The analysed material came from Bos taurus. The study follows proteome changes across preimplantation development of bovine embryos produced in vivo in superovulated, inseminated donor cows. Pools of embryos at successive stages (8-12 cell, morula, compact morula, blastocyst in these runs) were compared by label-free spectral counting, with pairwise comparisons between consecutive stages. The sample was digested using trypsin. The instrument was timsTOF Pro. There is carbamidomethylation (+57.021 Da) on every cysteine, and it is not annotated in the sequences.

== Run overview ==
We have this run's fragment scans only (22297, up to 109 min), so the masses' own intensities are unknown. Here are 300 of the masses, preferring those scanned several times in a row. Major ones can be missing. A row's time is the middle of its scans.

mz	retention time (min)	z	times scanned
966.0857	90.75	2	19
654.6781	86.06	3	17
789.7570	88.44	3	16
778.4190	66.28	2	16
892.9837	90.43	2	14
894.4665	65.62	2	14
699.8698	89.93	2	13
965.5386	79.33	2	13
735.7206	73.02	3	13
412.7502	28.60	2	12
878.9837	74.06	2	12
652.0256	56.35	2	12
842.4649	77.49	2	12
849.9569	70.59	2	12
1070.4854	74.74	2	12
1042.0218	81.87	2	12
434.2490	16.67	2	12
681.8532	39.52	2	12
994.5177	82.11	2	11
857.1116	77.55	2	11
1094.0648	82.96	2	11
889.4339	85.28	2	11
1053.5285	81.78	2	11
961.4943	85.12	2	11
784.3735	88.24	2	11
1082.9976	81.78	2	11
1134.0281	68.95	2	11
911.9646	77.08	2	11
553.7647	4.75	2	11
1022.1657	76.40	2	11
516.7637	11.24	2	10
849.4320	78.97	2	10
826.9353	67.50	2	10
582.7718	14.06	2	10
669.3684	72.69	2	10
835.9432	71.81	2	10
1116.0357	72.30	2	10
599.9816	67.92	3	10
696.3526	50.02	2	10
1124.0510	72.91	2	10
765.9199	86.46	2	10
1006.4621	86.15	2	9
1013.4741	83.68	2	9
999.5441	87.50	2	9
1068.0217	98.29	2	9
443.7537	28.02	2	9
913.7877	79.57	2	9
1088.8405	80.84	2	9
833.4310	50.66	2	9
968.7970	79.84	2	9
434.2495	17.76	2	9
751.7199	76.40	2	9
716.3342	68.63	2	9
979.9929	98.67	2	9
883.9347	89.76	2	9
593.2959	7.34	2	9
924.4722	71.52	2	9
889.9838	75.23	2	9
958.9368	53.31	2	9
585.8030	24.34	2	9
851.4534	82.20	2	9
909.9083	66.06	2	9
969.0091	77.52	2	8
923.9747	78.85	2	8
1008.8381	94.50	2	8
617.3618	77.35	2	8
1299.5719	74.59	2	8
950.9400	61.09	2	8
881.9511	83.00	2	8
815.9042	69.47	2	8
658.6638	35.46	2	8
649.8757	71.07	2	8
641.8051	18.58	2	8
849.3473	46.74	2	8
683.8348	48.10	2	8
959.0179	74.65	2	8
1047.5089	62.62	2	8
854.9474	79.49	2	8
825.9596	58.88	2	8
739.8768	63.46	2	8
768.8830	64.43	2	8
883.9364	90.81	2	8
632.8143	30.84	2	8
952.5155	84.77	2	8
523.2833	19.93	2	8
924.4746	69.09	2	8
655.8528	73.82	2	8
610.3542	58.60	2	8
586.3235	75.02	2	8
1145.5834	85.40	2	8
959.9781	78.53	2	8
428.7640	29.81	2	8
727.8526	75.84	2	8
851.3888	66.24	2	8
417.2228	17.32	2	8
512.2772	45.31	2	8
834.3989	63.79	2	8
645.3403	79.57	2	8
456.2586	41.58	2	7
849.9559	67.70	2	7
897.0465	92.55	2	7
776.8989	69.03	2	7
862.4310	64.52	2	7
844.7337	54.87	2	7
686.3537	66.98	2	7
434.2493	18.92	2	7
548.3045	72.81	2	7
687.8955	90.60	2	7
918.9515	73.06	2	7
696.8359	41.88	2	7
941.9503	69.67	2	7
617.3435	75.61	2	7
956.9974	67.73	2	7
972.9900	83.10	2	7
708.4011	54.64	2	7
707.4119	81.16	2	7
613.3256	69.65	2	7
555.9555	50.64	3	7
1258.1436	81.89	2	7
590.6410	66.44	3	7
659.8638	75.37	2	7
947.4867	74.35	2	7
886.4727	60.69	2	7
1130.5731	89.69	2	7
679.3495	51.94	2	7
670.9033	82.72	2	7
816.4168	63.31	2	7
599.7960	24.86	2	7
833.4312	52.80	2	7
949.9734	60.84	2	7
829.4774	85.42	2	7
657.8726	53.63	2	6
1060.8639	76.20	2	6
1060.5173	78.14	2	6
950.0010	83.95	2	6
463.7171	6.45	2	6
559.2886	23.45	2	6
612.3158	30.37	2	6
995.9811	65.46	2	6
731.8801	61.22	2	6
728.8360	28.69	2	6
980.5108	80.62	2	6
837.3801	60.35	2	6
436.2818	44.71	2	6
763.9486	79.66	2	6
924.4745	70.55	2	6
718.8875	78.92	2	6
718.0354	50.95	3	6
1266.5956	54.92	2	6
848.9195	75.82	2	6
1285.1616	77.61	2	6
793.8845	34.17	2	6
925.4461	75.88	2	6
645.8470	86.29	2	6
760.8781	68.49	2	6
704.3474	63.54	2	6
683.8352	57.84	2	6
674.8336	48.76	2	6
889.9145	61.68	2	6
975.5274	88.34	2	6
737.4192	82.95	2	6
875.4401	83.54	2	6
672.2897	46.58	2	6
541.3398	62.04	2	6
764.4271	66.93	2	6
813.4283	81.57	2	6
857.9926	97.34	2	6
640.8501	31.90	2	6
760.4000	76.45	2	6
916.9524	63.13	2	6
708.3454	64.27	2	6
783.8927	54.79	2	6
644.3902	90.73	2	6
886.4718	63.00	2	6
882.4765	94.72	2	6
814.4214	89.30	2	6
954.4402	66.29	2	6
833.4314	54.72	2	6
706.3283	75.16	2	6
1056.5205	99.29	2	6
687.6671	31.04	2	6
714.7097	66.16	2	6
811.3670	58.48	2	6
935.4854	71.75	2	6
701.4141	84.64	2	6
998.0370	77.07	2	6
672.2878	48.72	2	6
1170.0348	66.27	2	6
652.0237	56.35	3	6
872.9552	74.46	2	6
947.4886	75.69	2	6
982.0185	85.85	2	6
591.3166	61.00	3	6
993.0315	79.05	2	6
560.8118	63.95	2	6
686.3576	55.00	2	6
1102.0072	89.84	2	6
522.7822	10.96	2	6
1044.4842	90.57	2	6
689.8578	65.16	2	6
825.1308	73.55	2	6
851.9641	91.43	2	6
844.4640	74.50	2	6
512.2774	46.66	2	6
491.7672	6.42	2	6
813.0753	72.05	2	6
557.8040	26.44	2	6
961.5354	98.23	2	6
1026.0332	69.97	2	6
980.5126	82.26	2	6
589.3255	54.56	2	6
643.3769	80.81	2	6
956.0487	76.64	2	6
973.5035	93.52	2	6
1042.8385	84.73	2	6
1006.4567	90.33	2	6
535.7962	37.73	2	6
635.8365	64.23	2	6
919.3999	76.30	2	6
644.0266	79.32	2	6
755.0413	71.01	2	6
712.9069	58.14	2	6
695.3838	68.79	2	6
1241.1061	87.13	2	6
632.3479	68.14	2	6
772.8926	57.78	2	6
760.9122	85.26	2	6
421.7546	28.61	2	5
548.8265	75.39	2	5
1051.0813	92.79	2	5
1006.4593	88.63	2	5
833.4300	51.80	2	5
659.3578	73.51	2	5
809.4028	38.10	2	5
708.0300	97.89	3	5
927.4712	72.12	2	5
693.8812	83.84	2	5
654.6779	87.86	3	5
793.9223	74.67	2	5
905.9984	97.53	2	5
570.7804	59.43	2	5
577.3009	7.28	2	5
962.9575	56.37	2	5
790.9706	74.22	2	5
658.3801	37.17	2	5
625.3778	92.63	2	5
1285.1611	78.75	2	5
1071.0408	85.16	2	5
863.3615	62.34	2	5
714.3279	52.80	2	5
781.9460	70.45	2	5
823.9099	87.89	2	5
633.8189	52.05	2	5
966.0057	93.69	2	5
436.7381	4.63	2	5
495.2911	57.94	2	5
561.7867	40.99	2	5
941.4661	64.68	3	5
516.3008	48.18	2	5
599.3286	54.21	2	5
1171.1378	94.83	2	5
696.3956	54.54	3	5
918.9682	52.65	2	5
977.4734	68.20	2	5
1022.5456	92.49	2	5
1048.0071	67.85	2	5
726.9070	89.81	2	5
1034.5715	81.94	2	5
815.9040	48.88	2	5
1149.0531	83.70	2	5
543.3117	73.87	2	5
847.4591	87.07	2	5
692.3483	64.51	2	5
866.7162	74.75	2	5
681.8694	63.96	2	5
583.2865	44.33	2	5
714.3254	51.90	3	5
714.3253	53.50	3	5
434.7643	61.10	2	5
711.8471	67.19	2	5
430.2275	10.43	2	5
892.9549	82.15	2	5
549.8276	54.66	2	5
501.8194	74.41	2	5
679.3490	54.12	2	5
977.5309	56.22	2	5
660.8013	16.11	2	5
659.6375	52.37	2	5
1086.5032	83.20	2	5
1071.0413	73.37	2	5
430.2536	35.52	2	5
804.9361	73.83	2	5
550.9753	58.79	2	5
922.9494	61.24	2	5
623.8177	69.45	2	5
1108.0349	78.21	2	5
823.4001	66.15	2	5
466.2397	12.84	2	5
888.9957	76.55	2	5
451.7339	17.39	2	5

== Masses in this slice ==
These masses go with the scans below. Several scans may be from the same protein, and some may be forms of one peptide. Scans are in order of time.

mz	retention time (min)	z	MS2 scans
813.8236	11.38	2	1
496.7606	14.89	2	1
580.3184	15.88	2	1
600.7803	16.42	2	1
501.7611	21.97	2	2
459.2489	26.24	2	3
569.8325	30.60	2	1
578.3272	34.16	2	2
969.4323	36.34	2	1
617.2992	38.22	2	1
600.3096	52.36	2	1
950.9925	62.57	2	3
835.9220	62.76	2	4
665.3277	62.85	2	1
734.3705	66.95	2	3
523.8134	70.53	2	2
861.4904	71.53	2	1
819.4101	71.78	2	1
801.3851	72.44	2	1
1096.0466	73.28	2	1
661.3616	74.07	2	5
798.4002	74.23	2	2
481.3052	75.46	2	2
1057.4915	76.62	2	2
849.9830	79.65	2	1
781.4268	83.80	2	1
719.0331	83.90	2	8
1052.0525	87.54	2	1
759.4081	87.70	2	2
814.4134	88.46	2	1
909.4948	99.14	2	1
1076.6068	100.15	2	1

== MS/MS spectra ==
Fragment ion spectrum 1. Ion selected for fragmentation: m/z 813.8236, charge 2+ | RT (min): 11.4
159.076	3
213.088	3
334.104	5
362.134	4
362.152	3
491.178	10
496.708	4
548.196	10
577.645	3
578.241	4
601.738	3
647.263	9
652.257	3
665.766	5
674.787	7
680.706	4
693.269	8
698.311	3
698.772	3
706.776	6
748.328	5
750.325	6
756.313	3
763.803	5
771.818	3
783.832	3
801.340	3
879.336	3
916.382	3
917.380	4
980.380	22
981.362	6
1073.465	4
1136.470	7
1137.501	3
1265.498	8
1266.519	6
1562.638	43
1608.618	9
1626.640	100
Sequence: DVM(ox)EGVTADDHMM(diox)K
Estimated confidence: tentative
Competing matches: DVM(ox)EGVTADDHM(diox)MK (tentative)
Protein: DBIRD complex subunit ZNF326 (ZNF326, F1MJM0)
Fragment assignments (first sequence):
ion	m/z
y4	578.24
y5	693.27
y7	879.34
y8	980.38
y10	1136.47
y11	1265.50
y12²⁺	706.78
y13²⁺	756.31
b3	362.13
b4	491.18
b5	548.20
b6	647.26
b7	748.33
b8-H2O	801.34
b9-H2O	916.38
parent	1626.64
int M(ox)EG	334.10

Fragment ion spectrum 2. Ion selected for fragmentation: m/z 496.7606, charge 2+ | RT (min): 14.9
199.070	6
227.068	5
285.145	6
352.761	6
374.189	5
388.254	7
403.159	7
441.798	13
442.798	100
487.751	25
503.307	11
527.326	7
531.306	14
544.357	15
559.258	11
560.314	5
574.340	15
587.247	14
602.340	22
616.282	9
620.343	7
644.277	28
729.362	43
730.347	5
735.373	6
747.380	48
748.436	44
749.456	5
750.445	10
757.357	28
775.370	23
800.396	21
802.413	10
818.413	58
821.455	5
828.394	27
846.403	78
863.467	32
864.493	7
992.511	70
Sequence: EDGFRGLAK
Estimated confidence: confident
Protein: Solute carrier family 25 member 3 (SLC25A3, P12234)
Fragment assignments:
ion	m/z
y4	388.25
y5	544.36
y7	748.44
y8	863.47
b7	775.37
b8	846.40
y5-NH3	527.33
b2-H2O	227.07
b5-H2O	587.25
b6-H2O	644.28
b7-H2O	757.36
b8-H2O	828.39
a8	818.41
parent-H2O²⁺	487.75
parent	992.51

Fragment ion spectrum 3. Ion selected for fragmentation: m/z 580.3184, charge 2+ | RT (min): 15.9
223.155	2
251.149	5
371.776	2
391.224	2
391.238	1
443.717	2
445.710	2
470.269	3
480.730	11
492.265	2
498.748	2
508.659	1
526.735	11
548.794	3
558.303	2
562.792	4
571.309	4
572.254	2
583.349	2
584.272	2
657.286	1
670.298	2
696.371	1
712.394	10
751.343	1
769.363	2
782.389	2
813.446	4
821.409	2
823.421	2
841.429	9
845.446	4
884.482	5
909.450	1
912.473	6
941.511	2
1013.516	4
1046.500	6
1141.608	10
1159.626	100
Sequence: LRAELEEATK
Estimated confidence: confident
Protein: Lamin-B2 (LMNB2, F1MJI7)
Fragment assignments:
ion	m/z
b4	470.27
b5	583.35
b6	712.39
b7	841.43
b8	912.47
b9	1013.52
b7-H2O	823.42
b9-NH3²⁺	498.75
a8	884.48
parent-H2O²⁺	571.31
parent	1159.63

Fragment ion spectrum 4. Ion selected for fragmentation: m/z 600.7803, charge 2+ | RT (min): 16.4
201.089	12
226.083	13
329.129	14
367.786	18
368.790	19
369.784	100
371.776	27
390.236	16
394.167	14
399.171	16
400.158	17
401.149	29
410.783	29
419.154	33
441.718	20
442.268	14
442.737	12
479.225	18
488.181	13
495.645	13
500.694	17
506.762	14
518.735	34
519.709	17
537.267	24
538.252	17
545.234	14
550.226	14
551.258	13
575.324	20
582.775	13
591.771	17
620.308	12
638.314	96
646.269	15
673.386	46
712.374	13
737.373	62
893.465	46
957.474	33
Sequence: ENGYVTM(ox)SVGK
Estimated confidence: confident
Protein: Iduronate 2-sulfatase (IDS, A0AAA9SE69)
Fragment assignments:
ion	m/z
y4	390.24
y5	537.27
y6	638.31
y7	737.37
y9	957.47
y6-H2O	620.31
y7-CH4SO	673.39
y8-H2O²⁺	441.72
y9-CH4SO	893.47
b2-H2O	226.08
b5-H2O	545.23
b6-H2O	646.27
parent-H2O²⁺	591.77

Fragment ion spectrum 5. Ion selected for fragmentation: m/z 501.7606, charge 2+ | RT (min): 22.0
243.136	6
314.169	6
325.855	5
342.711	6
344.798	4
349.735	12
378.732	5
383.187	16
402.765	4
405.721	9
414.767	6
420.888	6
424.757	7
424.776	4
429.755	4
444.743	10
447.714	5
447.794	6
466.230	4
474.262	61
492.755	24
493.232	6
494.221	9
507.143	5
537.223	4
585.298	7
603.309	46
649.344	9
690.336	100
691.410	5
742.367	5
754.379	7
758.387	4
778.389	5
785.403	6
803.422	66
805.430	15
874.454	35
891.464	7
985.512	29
Sequence: QALSEIEGR
Estimated confidence: confident
Protein: Syntaxin-3 (STX3, A0AAA9TUV7)
Fragment assignments:
ion	m/z
y4	474.26
y5	603.31
y6	690.34
y7	803.42
y8	874.45
y5-H2O	585.30
y7-H2O	785.40
b4-NH3	383.19
parent-H2O²⁺	492.76

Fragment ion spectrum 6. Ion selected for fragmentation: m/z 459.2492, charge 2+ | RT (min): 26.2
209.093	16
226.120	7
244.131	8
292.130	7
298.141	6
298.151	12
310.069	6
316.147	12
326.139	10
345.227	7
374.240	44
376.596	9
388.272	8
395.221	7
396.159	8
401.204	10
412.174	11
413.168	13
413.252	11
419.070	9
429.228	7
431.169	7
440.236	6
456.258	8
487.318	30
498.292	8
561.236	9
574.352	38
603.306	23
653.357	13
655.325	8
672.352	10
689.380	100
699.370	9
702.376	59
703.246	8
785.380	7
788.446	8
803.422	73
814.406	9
Sequence: EVDSLLNK
Estimated confidence: confident
Protein: Spermine synthase (SMS, Q3SZA5)
Fragment assignments:
ion	m/z
y3	374.24
y4	487.32
y5	574.35
y6	689.38
y7	788.45
b4	431.17
y2-NH3	244.13
y6-NH3	672.35
b3-H2O	326.14
b4-H2O	413.17
a3	316.15
int DSLL	429.23

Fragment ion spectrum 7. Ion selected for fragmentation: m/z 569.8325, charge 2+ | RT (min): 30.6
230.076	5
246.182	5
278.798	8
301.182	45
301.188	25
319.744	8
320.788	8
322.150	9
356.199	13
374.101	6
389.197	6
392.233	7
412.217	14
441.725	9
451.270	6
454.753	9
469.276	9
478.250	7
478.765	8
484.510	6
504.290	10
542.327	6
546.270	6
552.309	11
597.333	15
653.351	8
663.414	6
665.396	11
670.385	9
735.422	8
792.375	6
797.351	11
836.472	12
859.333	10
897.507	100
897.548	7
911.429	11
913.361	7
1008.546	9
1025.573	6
Sequence: LQNLQLQPGK
Estimated confidence: confident
Protein: Sterol carrier protein 2 (SCP2, P07857)
Fragment assignments:
ion	m/z
y3	301.19
y5	542.33
y6	670.39
y7²⁺	392.23
y8	897.51
y9	1025.57
b3	356.20
b4	469.28
b5	597.33
y4-NH3	412.22
y6-NH3	653.35
y9-NH3	1008.55
b4-H2O	451.27

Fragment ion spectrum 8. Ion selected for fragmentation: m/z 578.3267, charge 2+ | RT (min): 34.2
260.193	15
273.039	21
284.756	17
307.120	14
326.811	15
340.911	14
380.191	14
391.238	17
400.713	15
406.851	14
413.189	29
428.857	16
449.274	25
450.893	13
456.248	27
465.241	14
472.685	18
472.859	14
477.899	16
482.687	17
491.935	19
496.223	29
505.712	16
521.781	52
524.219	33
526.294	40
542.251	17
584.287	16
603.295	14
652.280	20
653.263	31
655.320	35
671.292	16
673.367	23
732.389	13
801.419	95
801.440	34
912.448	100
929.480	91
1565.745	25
Sequence: LLQAGFHELK
Estimated confidence: confident
Protein: Aspartyl aminopeptidase (DNPEP, Q2HJH1)
Fragment assignments:
ion	m/z
y2	260.19
y4	526.29
y5	673.37
y7	801.42
y8	929.48
y8²⁺	465.24
y9²⁺	521.78
y8-NH3	912.45
int HEL	380.19
int AGFH	413.19

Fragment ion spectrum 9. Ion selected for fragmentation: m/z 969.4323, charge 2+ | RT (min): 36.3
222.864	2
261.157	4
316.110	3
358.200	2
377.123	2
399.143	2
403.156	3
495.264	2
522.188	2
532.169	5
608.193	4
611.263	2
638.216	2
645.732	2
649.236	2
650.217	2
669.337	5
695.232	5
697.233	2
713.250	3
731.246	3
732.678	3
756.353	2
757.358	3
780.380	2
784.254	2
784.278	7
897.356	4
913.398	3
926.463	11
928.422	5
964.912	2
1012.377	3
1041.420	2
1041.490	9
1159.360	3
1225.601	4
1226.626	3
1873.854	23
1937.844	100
Sequence: DAEM(ox)SYAIDGLSSSHPNK
Estimated confidence: confident
Protein: Urotensin 2B (UTS2B, E1BJI3)
Fragment assignments:
ion	m/z
y2	261.16
y3	358.20
y4	495.26
y6	669.34
y7	756.35
y9	926.46
y10	1041.49
y12	1225.60
b3	316.11
b6	713.25
b7	784.28
b8	897.36
b9	1012.38
b5-H2O	532.17
b6-H2O	695.23
parent	1937.84

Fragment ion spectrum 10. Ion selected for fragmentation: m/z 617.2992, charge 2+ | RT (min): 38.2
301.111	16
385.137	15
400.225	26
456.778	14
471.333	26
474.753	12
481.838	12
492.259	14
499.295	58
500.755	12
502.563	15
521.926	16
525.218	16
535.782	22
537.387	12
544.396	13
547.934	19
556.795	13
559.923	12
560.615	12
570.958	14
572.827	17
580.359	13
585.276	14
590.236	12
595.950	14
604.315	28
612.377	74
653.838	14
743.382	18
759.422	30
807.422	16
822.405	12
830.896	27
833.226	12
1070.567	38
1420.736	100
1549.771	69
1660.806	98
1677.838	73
Sequence: AM(ox)AVSSGDVPGAR
Estimated confidence: tentative
Protein: Autoimmune regulator (AIRE, E1BIC4), if the peptide is right
Fragment assignments:
ion	m/z
y4	400.23
y5	499.30
Another precursor seems to contribute: GDQENVHPDVM(ox)LVQPR, charge 3, m/z 617.30; its peaks: y6 759.42, y9 1070.57, y12 1420.74, y13 1549.77, y14 1677.84

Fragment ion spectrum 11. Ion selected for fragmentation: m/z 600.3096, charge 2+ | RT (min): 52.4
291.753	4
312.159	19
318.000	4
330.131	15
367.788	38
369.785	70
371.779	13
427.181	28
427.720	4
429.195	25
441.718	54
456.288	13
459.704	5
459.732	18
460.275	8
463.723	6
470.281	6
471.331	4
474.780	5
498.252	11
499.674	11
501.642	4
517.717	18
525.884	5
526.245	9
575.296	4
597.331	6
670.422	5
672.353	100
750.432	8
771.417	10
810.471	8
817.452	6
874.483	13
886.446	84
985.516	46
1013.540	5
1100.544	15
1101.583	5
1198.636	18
Sequence: VDVDVPDVDVK
Estimated confidence: confident
Protein: AHNAK nucleoprotein (AHNAK, A0A3Q1NE82)
Fragment assignments:
ion	m/z
y4	460.28
y5	575.30
y6	672.35
y7	771.42
y8	886.45
y9	985.52
y10	1100.54
b4	429.20
int DVPD	427.18
int PDVDV	526.25

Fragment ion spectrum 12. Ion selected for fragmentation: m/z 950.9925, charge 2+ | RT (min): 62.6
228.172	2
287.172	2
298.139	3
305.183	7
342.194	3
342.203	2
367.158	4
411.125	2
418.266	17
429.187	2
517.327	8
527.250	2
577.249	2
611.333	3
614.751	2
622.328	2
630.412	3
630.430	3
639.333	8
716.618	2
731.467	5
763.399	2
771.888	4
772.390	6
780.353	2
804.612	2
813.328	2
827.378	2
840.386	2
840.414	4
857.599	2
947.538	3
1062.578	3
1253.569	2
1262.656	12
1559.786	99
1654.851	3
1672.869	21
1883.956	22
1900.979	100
Sequence: IDLPAENSNSETIVITGK
Estimated confidence: confident
Protein: Vigilin (HDLBP, A0A3Q1NND0)
Fragment assignments:
ion	m/z
y3	305.18
y4	418.27
y5	517.33
y6	630.41
y7	731.47
y9	947.54
y12	1262.66
y15	1559.79
y16	1672.87
b3	342.20
b6	639.33
b8	840.41
y3-H2O	287.17
y15-NH3²⁺	771.89
y16-H2O	1654.85
b12-H2O	1253.57
parent	1900.98
int PAE	298.14
y15-NH3²⁺+i	772.39

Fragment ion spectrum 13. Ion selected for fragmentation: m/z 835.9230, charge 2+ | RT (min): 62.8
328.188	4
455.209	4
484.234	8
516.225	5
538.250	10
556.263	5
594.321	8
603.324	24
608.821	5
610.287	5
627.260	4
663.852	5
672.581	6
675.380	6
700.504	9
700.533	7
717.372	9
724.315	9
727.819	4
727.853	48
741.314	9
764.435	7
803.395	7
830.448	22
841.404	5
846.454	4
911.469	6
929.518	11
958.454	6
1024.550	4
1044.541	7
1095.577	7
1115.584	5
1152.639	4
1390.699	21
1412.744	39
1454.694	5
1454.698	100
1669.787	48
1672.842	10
Sequence: EEPVTADVINPM(ox)ALR
Estimated confidence: confident
Protein: Spliceosome associated factor 1, recruiter of U4/U6.U5 tri-snRNP (SART1, F1MZ21)
Fragment assignments:
ion	m/z
y5	603.32
y6	717.37
y7	830.45
y8	929.52
y9	1044.54
y10	1115.58
y11²⁺	608.82
y13	1412.74
b4	455.21
b5	556.26
b8	841.40
b5-H2O	538.25
b7-H2O	724.32
int PVTAD	484.23

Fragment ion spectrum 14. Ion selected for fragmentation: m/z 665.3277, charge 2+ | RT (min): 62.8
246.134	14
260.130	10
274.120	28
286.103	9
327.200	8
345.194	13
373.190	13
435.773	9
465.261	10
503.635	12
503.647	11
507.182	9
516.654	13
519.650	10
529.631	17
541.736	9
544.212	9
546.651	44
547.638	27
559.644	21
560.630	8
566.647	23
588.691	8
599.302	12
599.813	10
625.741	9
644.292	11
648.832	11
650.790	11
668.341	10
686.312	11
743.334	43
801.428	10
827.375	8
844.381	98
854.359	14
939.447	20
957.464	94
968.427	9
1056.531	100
Sequence: CLVLTGFGGYDK
Estimated confidence: fairly confident
Protein: Synaptic vesicle membrane protein VAT-1 homolog (VAT1, F1MUP9)
Fragment assignments:
ion	m/z
y6	686.31
y7	743.33
y8	844.38
y9	957.46
y10	1056.53
b2	274.12
b3	373.19
y9-H2O	939.45
a3	345.19

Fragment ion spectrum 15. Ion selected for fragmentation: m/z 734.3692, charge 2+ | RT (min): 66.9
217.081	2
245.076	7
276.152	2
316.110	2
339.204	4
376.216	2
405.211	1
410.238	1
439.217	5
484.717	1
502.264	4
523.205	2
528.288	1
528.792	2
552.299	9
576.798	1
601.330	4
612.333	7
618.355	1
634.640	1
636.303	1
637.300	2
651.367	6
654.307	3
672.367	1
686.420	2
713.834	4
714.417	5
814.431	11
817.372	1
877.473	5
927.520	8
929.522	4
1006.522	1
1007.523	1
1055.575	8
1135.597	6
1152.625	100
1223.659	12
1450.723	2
Sequence: DEAPQLYVLYEK
Estimated confidence: confident
Protein: Sialidase-1 (NEU1, A6BMK7)
Fragment assignments:
ion	m/z
y2	276.15
y3	439.22
y4	552.30
y5	651.37
y6	814.43
y7	927.52
y8	1055.58
y8²⁺	528.29
y9	1152.63
y10	1223.66
y10²⁺	612.33
b2	245.08
b3	316.11
b6	654.31
b7	817.37
y9-NH3	1135.60
b5-H2O	523.21
b6-H2O	636.30
a2	217.08
int QLY	405.21
int APQL	410.24
int PQLY	502.26
int PQLYV	601.33
int PQLYVL	714.42
y8²⁺+i	528.79

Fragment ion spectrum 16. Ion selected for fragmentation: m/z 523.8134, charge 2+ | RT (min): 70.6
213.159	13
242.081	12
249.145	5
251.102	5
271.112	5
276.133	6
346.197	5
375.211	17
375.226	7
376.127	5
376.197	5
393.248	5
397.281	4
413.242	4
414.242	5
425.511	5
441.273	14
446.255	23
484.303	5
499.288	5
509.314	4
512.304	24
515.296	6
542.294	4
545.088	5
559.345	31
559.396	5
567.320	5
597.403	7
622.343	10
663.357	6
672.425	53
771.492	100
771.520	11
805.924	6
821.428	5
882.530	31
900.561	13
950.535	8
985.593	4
Sequence: FQVLLADLK
Estimated confidence: confident
Protein: COMM domain-containing protein 4 (COMMD4, Q5E9V6)
Fragment assignments:
ion	m/z
y3	375.23
y4	446.26
y5	559.35
y6	672.43
y7	771.49
b2	276.13
y8-NH3	882.53
y8-H2O²⁺	441.27
parent-NH3²⁺	515.30
int VL	213.16
int VLLA	397.28

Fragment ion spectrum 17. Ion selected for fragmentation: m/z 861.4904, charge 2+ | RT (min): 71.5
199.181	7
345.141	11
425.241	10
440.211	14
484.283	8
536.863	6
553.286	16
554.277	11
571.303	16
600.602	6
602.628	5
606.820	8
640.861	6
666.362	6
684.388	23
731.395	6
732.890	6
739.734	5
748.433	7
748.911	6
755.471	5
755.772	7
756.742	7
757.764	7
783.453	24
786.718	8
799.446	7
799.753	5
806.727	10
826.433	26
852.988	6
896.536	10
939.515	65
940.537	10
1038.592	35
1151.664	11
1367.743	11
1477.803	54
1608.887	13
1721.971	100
Sequence: LIQSELVLNDLHLSK
Estimated confidence: confident
Protein: Thyroid hormone receptor interactor 11 (TRIP11, A0A3Q1MQ84)
Fragment assignments:
ion	m/z
y4	484.28
y7	826.43
y8	939.52
y9	1038.59
y10	1151.66
y11²⁺	640.86
y12	1367.74
y14	1608.89
b5	571.30
b6	684.39
b7	783.45
b8	896.54
y13-H2O	1477.80
b4-NH3	425.24
b5-H2O	553.29
b5-NH3	554.28
a2	199.18
parent	1721.97

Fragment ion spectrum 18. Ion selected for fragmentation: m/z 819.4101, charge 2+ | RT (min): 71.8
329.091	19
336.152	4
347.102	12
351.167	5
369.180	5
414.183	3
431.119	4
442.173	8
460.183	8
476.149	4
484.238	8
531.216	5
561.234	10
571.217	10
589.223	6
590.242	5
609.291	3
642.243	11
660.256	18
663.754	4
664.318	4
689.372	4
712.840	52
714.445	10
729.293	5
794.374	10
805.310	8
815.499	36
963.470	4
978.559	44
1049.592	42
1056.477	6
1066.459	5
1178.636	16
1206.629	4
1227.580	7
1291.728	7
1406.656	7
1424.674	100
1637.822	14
Sequence: EGCLEAYTGIVQGLK
Estimated confidence: fairly confident
Protein: Importin subunit beta-1 (KPNB1, E1BFV0)
Fragment assignments:
ion	m/z
y7	714.45
y8	815.50
y9	978.56
y10	1049.59
y11	1178.64
y12	1291.73
b3	347.10
b4	460.18
b5	589.22
b6	660.26
b3-H2O	329.09
b4-H2O	442.17
b5-H2O	571.22
b6-H2O	642.24
b7-H2O	805.31
a5	561.23
parent	1637.82
int AYT	336.15

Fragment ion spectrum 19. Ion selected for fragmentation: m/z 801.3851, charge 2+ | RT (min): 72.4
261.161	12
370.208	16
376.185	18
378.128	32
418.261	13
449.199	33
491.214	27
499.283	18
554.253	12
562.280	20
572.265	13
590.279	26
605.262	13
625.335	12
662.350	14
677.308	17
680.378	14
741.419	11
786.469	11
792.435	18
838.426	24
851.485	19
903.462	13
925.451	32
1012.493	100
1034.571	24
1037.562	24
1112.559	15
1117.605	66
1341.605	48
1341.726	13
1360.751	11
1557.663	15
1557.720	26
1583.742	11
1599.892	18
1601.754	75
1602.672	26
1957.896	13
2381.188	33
Sequence: IFDDVSSGFSELASK
Estimated confidence: confident
Protein: ADP-ribosylation factor GTPase-activating protein 1 (ARFGAP1, F1MI54)
Fragment assignments:
ion	m/z
y4	418.26
y8	838.43
y9	925.45
y10	1012.49
y13	1341.61
b2	261.16
b3	376.19
b4	491.21
b5	590.28
b6	677.31
b5-H2O	572.27
a5	562.28
parent	1601.75
int FDD	378.13

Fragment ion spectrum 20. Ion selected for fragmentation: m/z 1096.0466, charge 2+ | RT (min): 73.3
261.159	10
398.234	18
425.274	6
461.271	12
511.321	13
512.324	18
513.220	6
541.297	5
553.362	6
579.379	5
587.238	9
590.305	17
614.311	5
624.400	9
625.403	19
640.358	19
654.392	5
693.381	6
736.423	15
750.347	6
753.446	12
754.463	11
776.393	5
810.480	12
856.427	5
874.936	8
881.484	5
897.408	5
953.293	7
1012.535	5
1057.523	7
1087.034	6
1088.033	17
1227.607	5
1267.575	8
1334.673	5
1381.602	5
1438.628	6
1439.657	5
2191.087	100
Sequence: AINVLLEGNSDTTSWETVGGK
Estimated confidence: confident
Protein: Ubiquitin associated protein 2 (UBAP2, E1BA82)
Fragment assignments:
ion	m/z
y3	261.16
y5	461.27
y6	590.31
y7	776.39
y12	1267.58
y13	1381.60
y14	1438.63
y17²⁺	897.41
b4	398.23
b5	511.32
b6	624.40
b7	753.45
b8	810.48
b12	1227.61
b7-NH3	736.42
parent-H2O²⁺	1087.03
parent	2191.09

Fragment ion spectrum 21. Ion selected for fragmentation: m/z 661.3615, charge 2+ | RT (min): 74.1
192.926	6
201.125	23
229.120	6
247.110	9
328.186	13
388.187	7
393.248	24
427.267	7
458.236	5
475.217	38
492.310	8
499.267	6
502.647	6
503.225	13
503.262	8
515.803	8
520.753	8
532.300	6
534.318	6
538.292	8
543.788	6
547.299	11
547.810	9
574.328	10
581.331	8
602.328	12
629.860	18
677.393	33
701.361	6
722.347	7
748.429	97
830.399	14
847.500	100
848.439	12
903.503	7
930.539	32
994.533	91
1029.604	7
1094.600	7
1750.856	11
Sequence: DIVM(ox)VANAVFVK
Estimated confidence: confident
Protein: Glia-derived nexin (SERPINE2, A0AAA9S3N0)
Fragment assignments:
ion	m/z
y3	393.25
y4	492.31
y6	677.39
y7	748.43
y8	847.50
y9	994.53
y10²⁺	547.30
b2	229.12
b3	328.19
b4	475.22
b8	830.40
y9-CH4SO	930.54
y10-CH4SO	1029.60
a2	201.13
int VM(ox)	247.11

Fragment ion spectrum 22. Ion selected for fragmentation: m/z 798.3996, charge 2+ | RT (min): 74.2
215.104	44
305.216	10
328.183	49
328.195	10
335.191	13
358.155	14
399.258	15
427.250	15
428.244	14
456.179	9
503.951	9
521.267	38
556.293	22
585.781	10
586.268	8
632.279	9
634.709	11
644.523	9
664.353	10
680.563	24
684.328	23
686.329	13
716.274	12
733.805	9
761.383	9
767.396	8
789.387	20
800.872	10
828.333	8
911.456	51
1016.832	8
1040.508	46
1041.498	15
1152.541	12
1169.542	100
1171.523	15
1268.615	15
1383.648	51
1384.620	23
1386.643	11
Sequence: LVDVEELNYWTSK
Estimated confidence: confident
Protein: Long-chain-fatty-acid--CoA ligase (ACSL6, A0A3Q1NEA4)
Fragment assignments:
ion	m/z
y3	335.19
y4	521.27
y5	684.33
y7	911.46
y8	1040.51
y9	1169.54
y10	1268.62
y11	1383.65
b3	328.18
b4	427.25
b5	556.29
y9-NH3	1152.54
a4	399.26
parent-H2O²⁺	789.39

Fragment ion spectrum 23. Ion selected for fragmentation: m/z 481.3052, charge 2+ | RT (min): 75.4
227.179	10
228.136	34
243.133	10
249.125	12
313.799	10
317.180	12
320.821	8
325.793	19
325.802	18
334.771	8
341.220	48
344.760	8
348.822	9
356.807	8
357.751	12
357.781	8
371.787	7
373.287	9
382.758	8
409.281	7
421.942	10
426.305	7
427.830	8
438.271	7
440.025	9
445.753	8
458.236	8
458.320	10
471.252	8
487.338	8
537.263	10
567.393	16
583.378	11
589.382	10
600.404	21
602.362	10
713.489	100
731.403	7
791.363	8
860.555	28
Sequence: TFLNILIK
Estimated confidence: confident
Protein: CD109 antigen (CD109, A0A3Q1M6A2)
Fragment assignments:
ion	m/z
y5	600.40
y6	713.49
y7	860.56
b2	249.13
y5-NH3	583.38
b4-H2O	458.24

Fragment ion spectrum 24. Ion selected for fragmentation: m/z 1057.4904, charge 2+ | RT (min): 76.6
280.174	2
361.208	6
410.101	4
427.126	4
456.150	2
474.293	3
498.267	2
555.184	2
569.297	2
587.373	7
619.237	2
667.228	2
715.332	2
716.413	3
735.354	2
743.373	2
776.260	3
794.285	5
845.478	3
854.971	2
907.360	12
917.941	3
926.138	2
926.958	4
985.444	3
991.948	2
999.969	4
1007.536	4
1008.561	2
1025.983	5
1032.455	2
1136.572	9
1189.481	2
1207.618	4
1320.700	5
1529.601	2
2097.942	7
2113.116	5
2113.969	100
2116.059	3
Sequence: DM(ox)M(ox)QQQLAEYQELLDVK
Estimated confidence: confident
Protein: Lamin-B2 (LMNB2, F1MJI7)
Fragment assignments:
ion	m/z
y3	361.21
y4	474.29
y5	587.37
y6	716.41
y8	1007.54
y9	1136.57
y10	1207.62
y11	1320.70
y16²⁺	999.97
b3	410.10
b6	794.29
b7	907.36
y15-NH3²⁺	917.94
b6-H2O	776.26
parent	2113.97
int QQQL	498.27

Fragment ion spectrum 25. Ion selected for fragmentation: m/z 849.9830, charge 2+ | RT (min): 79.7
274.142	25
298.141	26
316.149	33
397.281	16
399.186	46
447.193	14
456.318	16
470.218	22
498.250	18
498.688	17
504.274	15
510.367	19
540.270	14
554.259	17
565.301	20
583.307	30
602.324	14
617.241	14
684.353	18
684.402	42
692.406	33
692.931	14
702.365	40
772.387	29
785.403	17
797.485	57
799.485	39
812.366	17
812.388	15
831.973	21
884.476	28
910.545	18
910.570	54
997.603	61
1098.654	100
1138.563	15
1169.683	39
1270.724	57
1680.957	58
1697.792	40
Sequence: ESVLTATSILNNPIVK
Estimated confidence: confident
Protein: DBIRD complex subunit ZNF326 (ZNF326, F1MJM0)
Fragment assignments:
ion	m/z
y4	456.32
y6	684.40
y7	797.49
y8	910.57
y9	997.60
y10	1098.65
y11	1169.68
y12	1270.72
y13²⁺	692.41
b3	316.15
b7	702.37
b3-H2O	298.14
b6-H2O	583.31
b7-H2O	684.35
b9-H2O	884.48

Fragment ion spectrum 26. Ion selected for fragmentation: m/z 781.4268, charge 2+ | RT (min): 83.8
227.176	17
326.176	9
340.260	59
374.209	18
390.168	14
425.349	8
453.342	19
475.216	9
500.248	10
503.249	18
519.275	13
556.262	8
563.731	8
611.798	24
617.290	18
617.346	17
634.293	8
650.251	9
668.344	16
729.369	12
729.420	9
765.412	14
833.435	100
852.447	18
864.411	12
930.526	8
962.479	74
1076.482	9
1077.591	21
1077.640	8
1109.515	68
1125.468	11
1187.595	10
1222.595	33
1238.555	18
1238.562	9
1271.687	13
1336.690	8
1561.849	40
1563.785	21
Sequence: LIILM(ox)EPFEEALK
Estimated confidence: fairly confident
Protein: Long-chain-fatty-acid--CoA ligase (ACSL6, A0A3Q1NEA4)
Fragment assignments:
ion	m/z
y7	833.44
y8	962.48
y9	1109.52
y10	1222.60
y10²⁺	611.80
y11²⁺	668.34
b2	227.18
b3	340.26
b4	453.34
b6	729.42
y11-CH4SO	1271.69
a4	425.35
parent	1561.85
int ILM(ox)	374.21
int LM(ox)E	390.17
int ILM(ox)E	503.25

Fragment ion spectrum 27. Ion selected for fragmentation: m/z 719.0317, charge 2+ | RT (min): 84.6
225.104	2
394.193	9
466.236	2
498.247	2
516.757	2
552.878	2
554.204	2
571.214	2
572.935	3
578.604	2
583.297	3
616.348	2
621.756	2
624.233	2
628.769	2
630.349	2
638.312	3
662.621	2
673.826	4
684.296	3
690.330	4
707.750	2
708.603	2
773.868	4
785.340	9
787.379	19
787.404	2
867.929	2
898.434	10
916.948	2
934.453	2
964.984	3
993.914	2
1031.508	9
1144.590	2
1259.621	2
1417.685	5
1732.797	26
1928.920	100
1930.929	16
Sequence: no confident match
Part of the spectrum fits: LIPVWEASDLPFPSHYQR, charge 3, m/z 719.03; its peaks: y5 690.33, y6 787.38, y7 934.45, y8 1031.51, y9 1144.59, y10 1259.62, y12 1417.69, y14 1732.80, y16 1928.92

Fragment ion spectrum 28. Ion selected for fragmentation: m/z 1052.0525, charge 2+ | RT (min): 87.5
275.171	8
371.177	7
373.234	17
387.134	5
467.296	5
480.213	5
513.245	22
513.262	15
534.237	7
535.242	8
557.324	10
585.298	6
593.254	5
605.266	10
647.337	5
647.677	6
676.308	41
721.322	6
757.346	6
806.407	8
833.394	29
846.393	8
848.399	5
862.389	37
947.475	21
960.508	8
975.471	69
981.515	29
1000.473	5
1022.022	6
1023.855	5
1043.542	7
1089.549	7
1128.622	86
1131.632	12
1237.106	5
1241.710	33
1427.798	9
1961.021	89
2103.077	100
Sequence: AAPCIYWLPLTDSQIVQK
Estimated confidence: fairly confident
Protein: Apoptotic chromatin condensation inducer 1 (ACIN1, A0ABI0NNR2)
Fragment assignments:
ion	m/z
y2	275.17
y10	1128.62
y11	1241.71
y12	1427.80
y16	1961.02
b5	513.25
b6	676.31
b7	862.39
b8	975.47
a8	947.48
parent-NH3²⁺	1043.54
parent	2103.08
int PCIY	534.24
int PCIYWL	833.39

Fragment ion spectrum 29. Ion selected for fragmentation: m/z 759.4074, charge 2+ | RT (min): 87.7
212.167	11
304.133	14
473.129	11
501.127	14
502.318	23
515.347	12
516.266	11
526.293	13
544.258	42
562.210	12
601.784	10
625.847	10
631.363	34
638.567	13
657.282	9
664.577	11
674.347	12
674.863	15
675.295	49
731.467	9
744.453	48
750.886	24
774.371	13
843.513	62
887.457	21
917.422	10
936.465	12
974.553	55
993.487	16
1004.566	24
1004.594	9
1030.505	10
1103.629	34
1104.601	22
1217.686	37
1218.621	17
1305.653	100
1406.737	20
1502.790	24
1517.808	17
Sequence: LVSDEMVLELIEK
Estimated confidence: confident
Protein: Adenylate kinase 2, mitochondrial (AK2, P08166)
Fragment assignments:
ion	m/z
y4	502.32
y5	631.36
y6	744.45
y7	843.51
y8	974.55
y10	1218.62
y11	1305.65
b5	544.26
b6	675.30
b7	774.37
b8	887.46
b6-H2O	657.28
a5	516.27
parent-NH3²⁺	750.89
parent	1517.81

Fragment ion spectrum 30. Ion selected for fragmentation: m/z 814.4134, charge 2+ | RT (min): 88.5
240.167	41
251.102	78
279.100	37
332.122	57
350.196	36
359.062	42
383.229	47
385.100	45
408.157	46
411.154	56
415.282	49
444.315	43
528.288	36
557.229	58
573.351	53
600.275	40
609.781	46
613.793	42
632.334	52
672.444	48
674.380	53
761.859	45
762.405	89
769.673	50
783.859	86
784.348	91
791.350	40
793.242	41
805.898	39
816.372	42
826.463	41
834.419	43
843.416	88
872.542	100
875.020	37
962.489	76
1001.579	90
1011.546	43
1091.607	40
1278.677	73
Sequence: DYANYESLVEIIAK
Estimated confidence: fairly confident
Protein: Peptide chain release factor 1-like, mitochondrial (MTRF1L, Q2KI15)
Fragment assignments:
ion	m/z
y4	444.32
y5	573.35
y8	872.54
y9	1001.58
y11	1278.68
b2	279.10
b3-H2O	332.12
a2	251.10
parent-NH3²⁺	805.90

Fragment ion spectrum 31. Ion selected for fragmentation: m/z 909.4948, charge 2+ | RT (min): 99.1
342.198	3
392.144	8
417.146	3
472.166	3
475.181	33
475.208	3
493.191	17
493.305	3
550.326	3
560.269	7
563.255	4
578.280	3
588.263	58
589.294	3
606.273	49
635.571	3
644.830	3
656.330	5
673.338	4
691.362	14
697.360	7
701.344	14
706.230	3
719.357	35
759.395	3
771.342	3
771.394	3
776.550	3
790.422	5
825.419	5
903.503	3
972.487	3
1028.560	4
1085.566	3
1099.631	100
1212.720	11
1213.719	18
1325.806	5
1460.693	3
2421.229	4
Sequence: DEFTIIPVLVGALSESK
Estimated confidence: fairly confident
Protein: Protein MEMO1 (MEMO1, Q2HJH7)
Fragment assignments:
ion	m/z
y7	691.36
y8	790.42
y9	903.50
y11	1099.63
y11²⁺	550.33
y12	1212.72
y13	1325.81
b3	392.14
b4	493.19
b5	606.27
b6	719.36
b9	1028.56
y7-H2O	673.34
b4-H2O	475.18
b5-H2O	588.26
b6-H2O	701.34
a5	578.28

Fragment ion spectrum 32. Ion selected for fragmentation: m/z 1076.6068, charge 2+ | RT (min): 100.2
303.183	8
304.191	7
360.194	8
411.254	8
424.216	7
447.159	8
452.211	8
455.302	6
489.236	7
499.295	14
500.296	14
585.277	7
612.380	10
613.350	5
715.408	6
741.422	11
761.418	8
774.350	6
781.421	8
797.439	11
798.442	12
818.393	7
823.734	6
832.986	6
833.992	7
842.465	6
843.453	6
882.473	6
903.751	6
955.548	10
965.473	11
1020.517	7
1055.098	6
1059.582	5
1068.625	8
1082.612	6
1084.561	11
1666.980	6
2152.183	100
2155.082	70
Sequence: EVGTTPIVTWLLTEIPVGAR
Estimated confidence: confident
Protein: Xaa-Pro aminopeptidase 2 (XPNPEP2, E1B735)
Fragment assignments:
ion	m/z
y3	303.18
y5	499.30
y6	612.38
y7	741.42
y8	842.47
y9	955.55
y10	1068.63
y15²⁺	832.99
b6	585.28
b8	797.44
b10	1084.56
parent	2152.18

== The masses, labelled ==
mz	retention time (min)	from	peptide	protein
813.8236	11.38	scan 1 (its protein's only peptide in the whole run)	DVM(ox)EGVTADDHMM(diox)K (site uncertain)	ZNF326 (rests on one peptide)
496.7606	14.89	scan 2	EDGFRGLAK	SLC25A3
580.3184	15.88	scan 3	LRAELEEATK	LMNB2
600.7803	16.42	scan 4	ENGYVTM(ox)SVGK	IDS
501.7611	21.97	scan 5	QALSEIEGR	STX3
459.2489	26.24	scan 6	EVDSLLNK	SMS
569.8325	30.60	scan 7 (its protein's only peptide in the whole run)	LQNLQLQPGK	SCP2 (rests on one peptide)
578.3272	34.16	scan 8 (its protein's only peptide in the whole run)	LLQAGFHELK	DNPEP (rests on one peptide)
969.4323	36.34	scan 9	DAEM(ox)SYAIDGLSSSHPNK	UTS2B
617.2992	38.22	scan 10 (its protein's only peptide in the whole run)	AM(ox)AVSSGDVPGAR (uncertain)	AIRE, if the peptide is right (rests on one peptide)
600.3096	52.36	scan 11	VDVDVPDVDVK	AHNAK
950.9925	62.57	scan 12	IDLPAENSNSETIVITGK	HDLBP
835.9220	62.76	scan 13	EEPVTADVINPM(ox)ALR	SART1
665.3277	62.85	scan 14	CLVLTGFGGYDK	VAT1
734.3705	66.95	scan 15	DEAPQLYVLYEK	NEU1
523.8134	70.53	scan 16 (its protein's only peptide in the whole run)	FQVLLADLK	COMMD4 (rests on one peptide)
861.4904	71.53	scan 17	LIQSELVLNDLHLSK	TRIP11
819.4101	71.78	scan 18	EGCLEAYTGIVQGLK	KPNB1
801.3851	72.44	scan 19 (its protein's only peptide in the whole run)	IFDDVSSGFSELASK	ARFGAP1 (rests on one peptide)
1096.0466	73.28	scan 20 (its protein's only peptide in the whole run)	AINVLLEGNSDTTSWETVGGK	UBAP2 (rests on one peptide)
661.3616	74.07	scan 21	DIVM(ox)VANAVFVK	SERPINE2
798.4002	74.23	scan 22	LVDVEELNYWTSK	ACSL6
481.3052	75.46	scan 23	TFLNILIK	CD109
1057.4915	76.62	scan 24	DM(ox)M(ox)QQQLAEYQELLDVK	LMNB2
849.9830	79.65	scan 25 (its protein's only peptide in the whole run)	ESVLTATSILNNPIVK	ZNF326 (rests on one peptide)
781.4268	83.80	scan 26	LIILM(ox)EPFEEALK	ACSL6
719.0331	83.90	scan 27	unknown	-
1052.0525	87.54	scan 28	AAPCIYWLPLTDSQIVQK	ACIN1
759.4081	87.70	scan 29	LVSDEMVLELIEK	AK2
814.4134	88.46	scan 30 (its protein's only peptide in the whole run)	DYANYESLVEIIAK	MTRF1L (rests on one peptide)
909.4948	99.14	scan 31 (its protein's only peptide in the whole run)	DEFTIIPVLVGALSESK	MEMO1 (rests on one peptide)
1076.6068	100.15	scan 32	EVGTTPIVTWLLTEIPVGAR	XPNPEP2

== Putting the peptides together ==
- Scans 1 and 25: 2 peptides of DBIRD complex subunit ZNF326 (ZNF326, F1MJM0). These scans cover residues 388-401 and 444-459 of its 579 residues.
- Scans 3 and 24: 2 peptides of Lamin-B2 (LMNB2, F1MJI7). These scans cover residues 128-137 and 369-385 of its 628 residues.
- Scans 22 and 26: 2 peptides of Long-chain-fatty-acid--CoA ligase (ACSL6, A0A3Q1NEA4). These scans cover residues 248-260 and 516-528 of its 790 residues.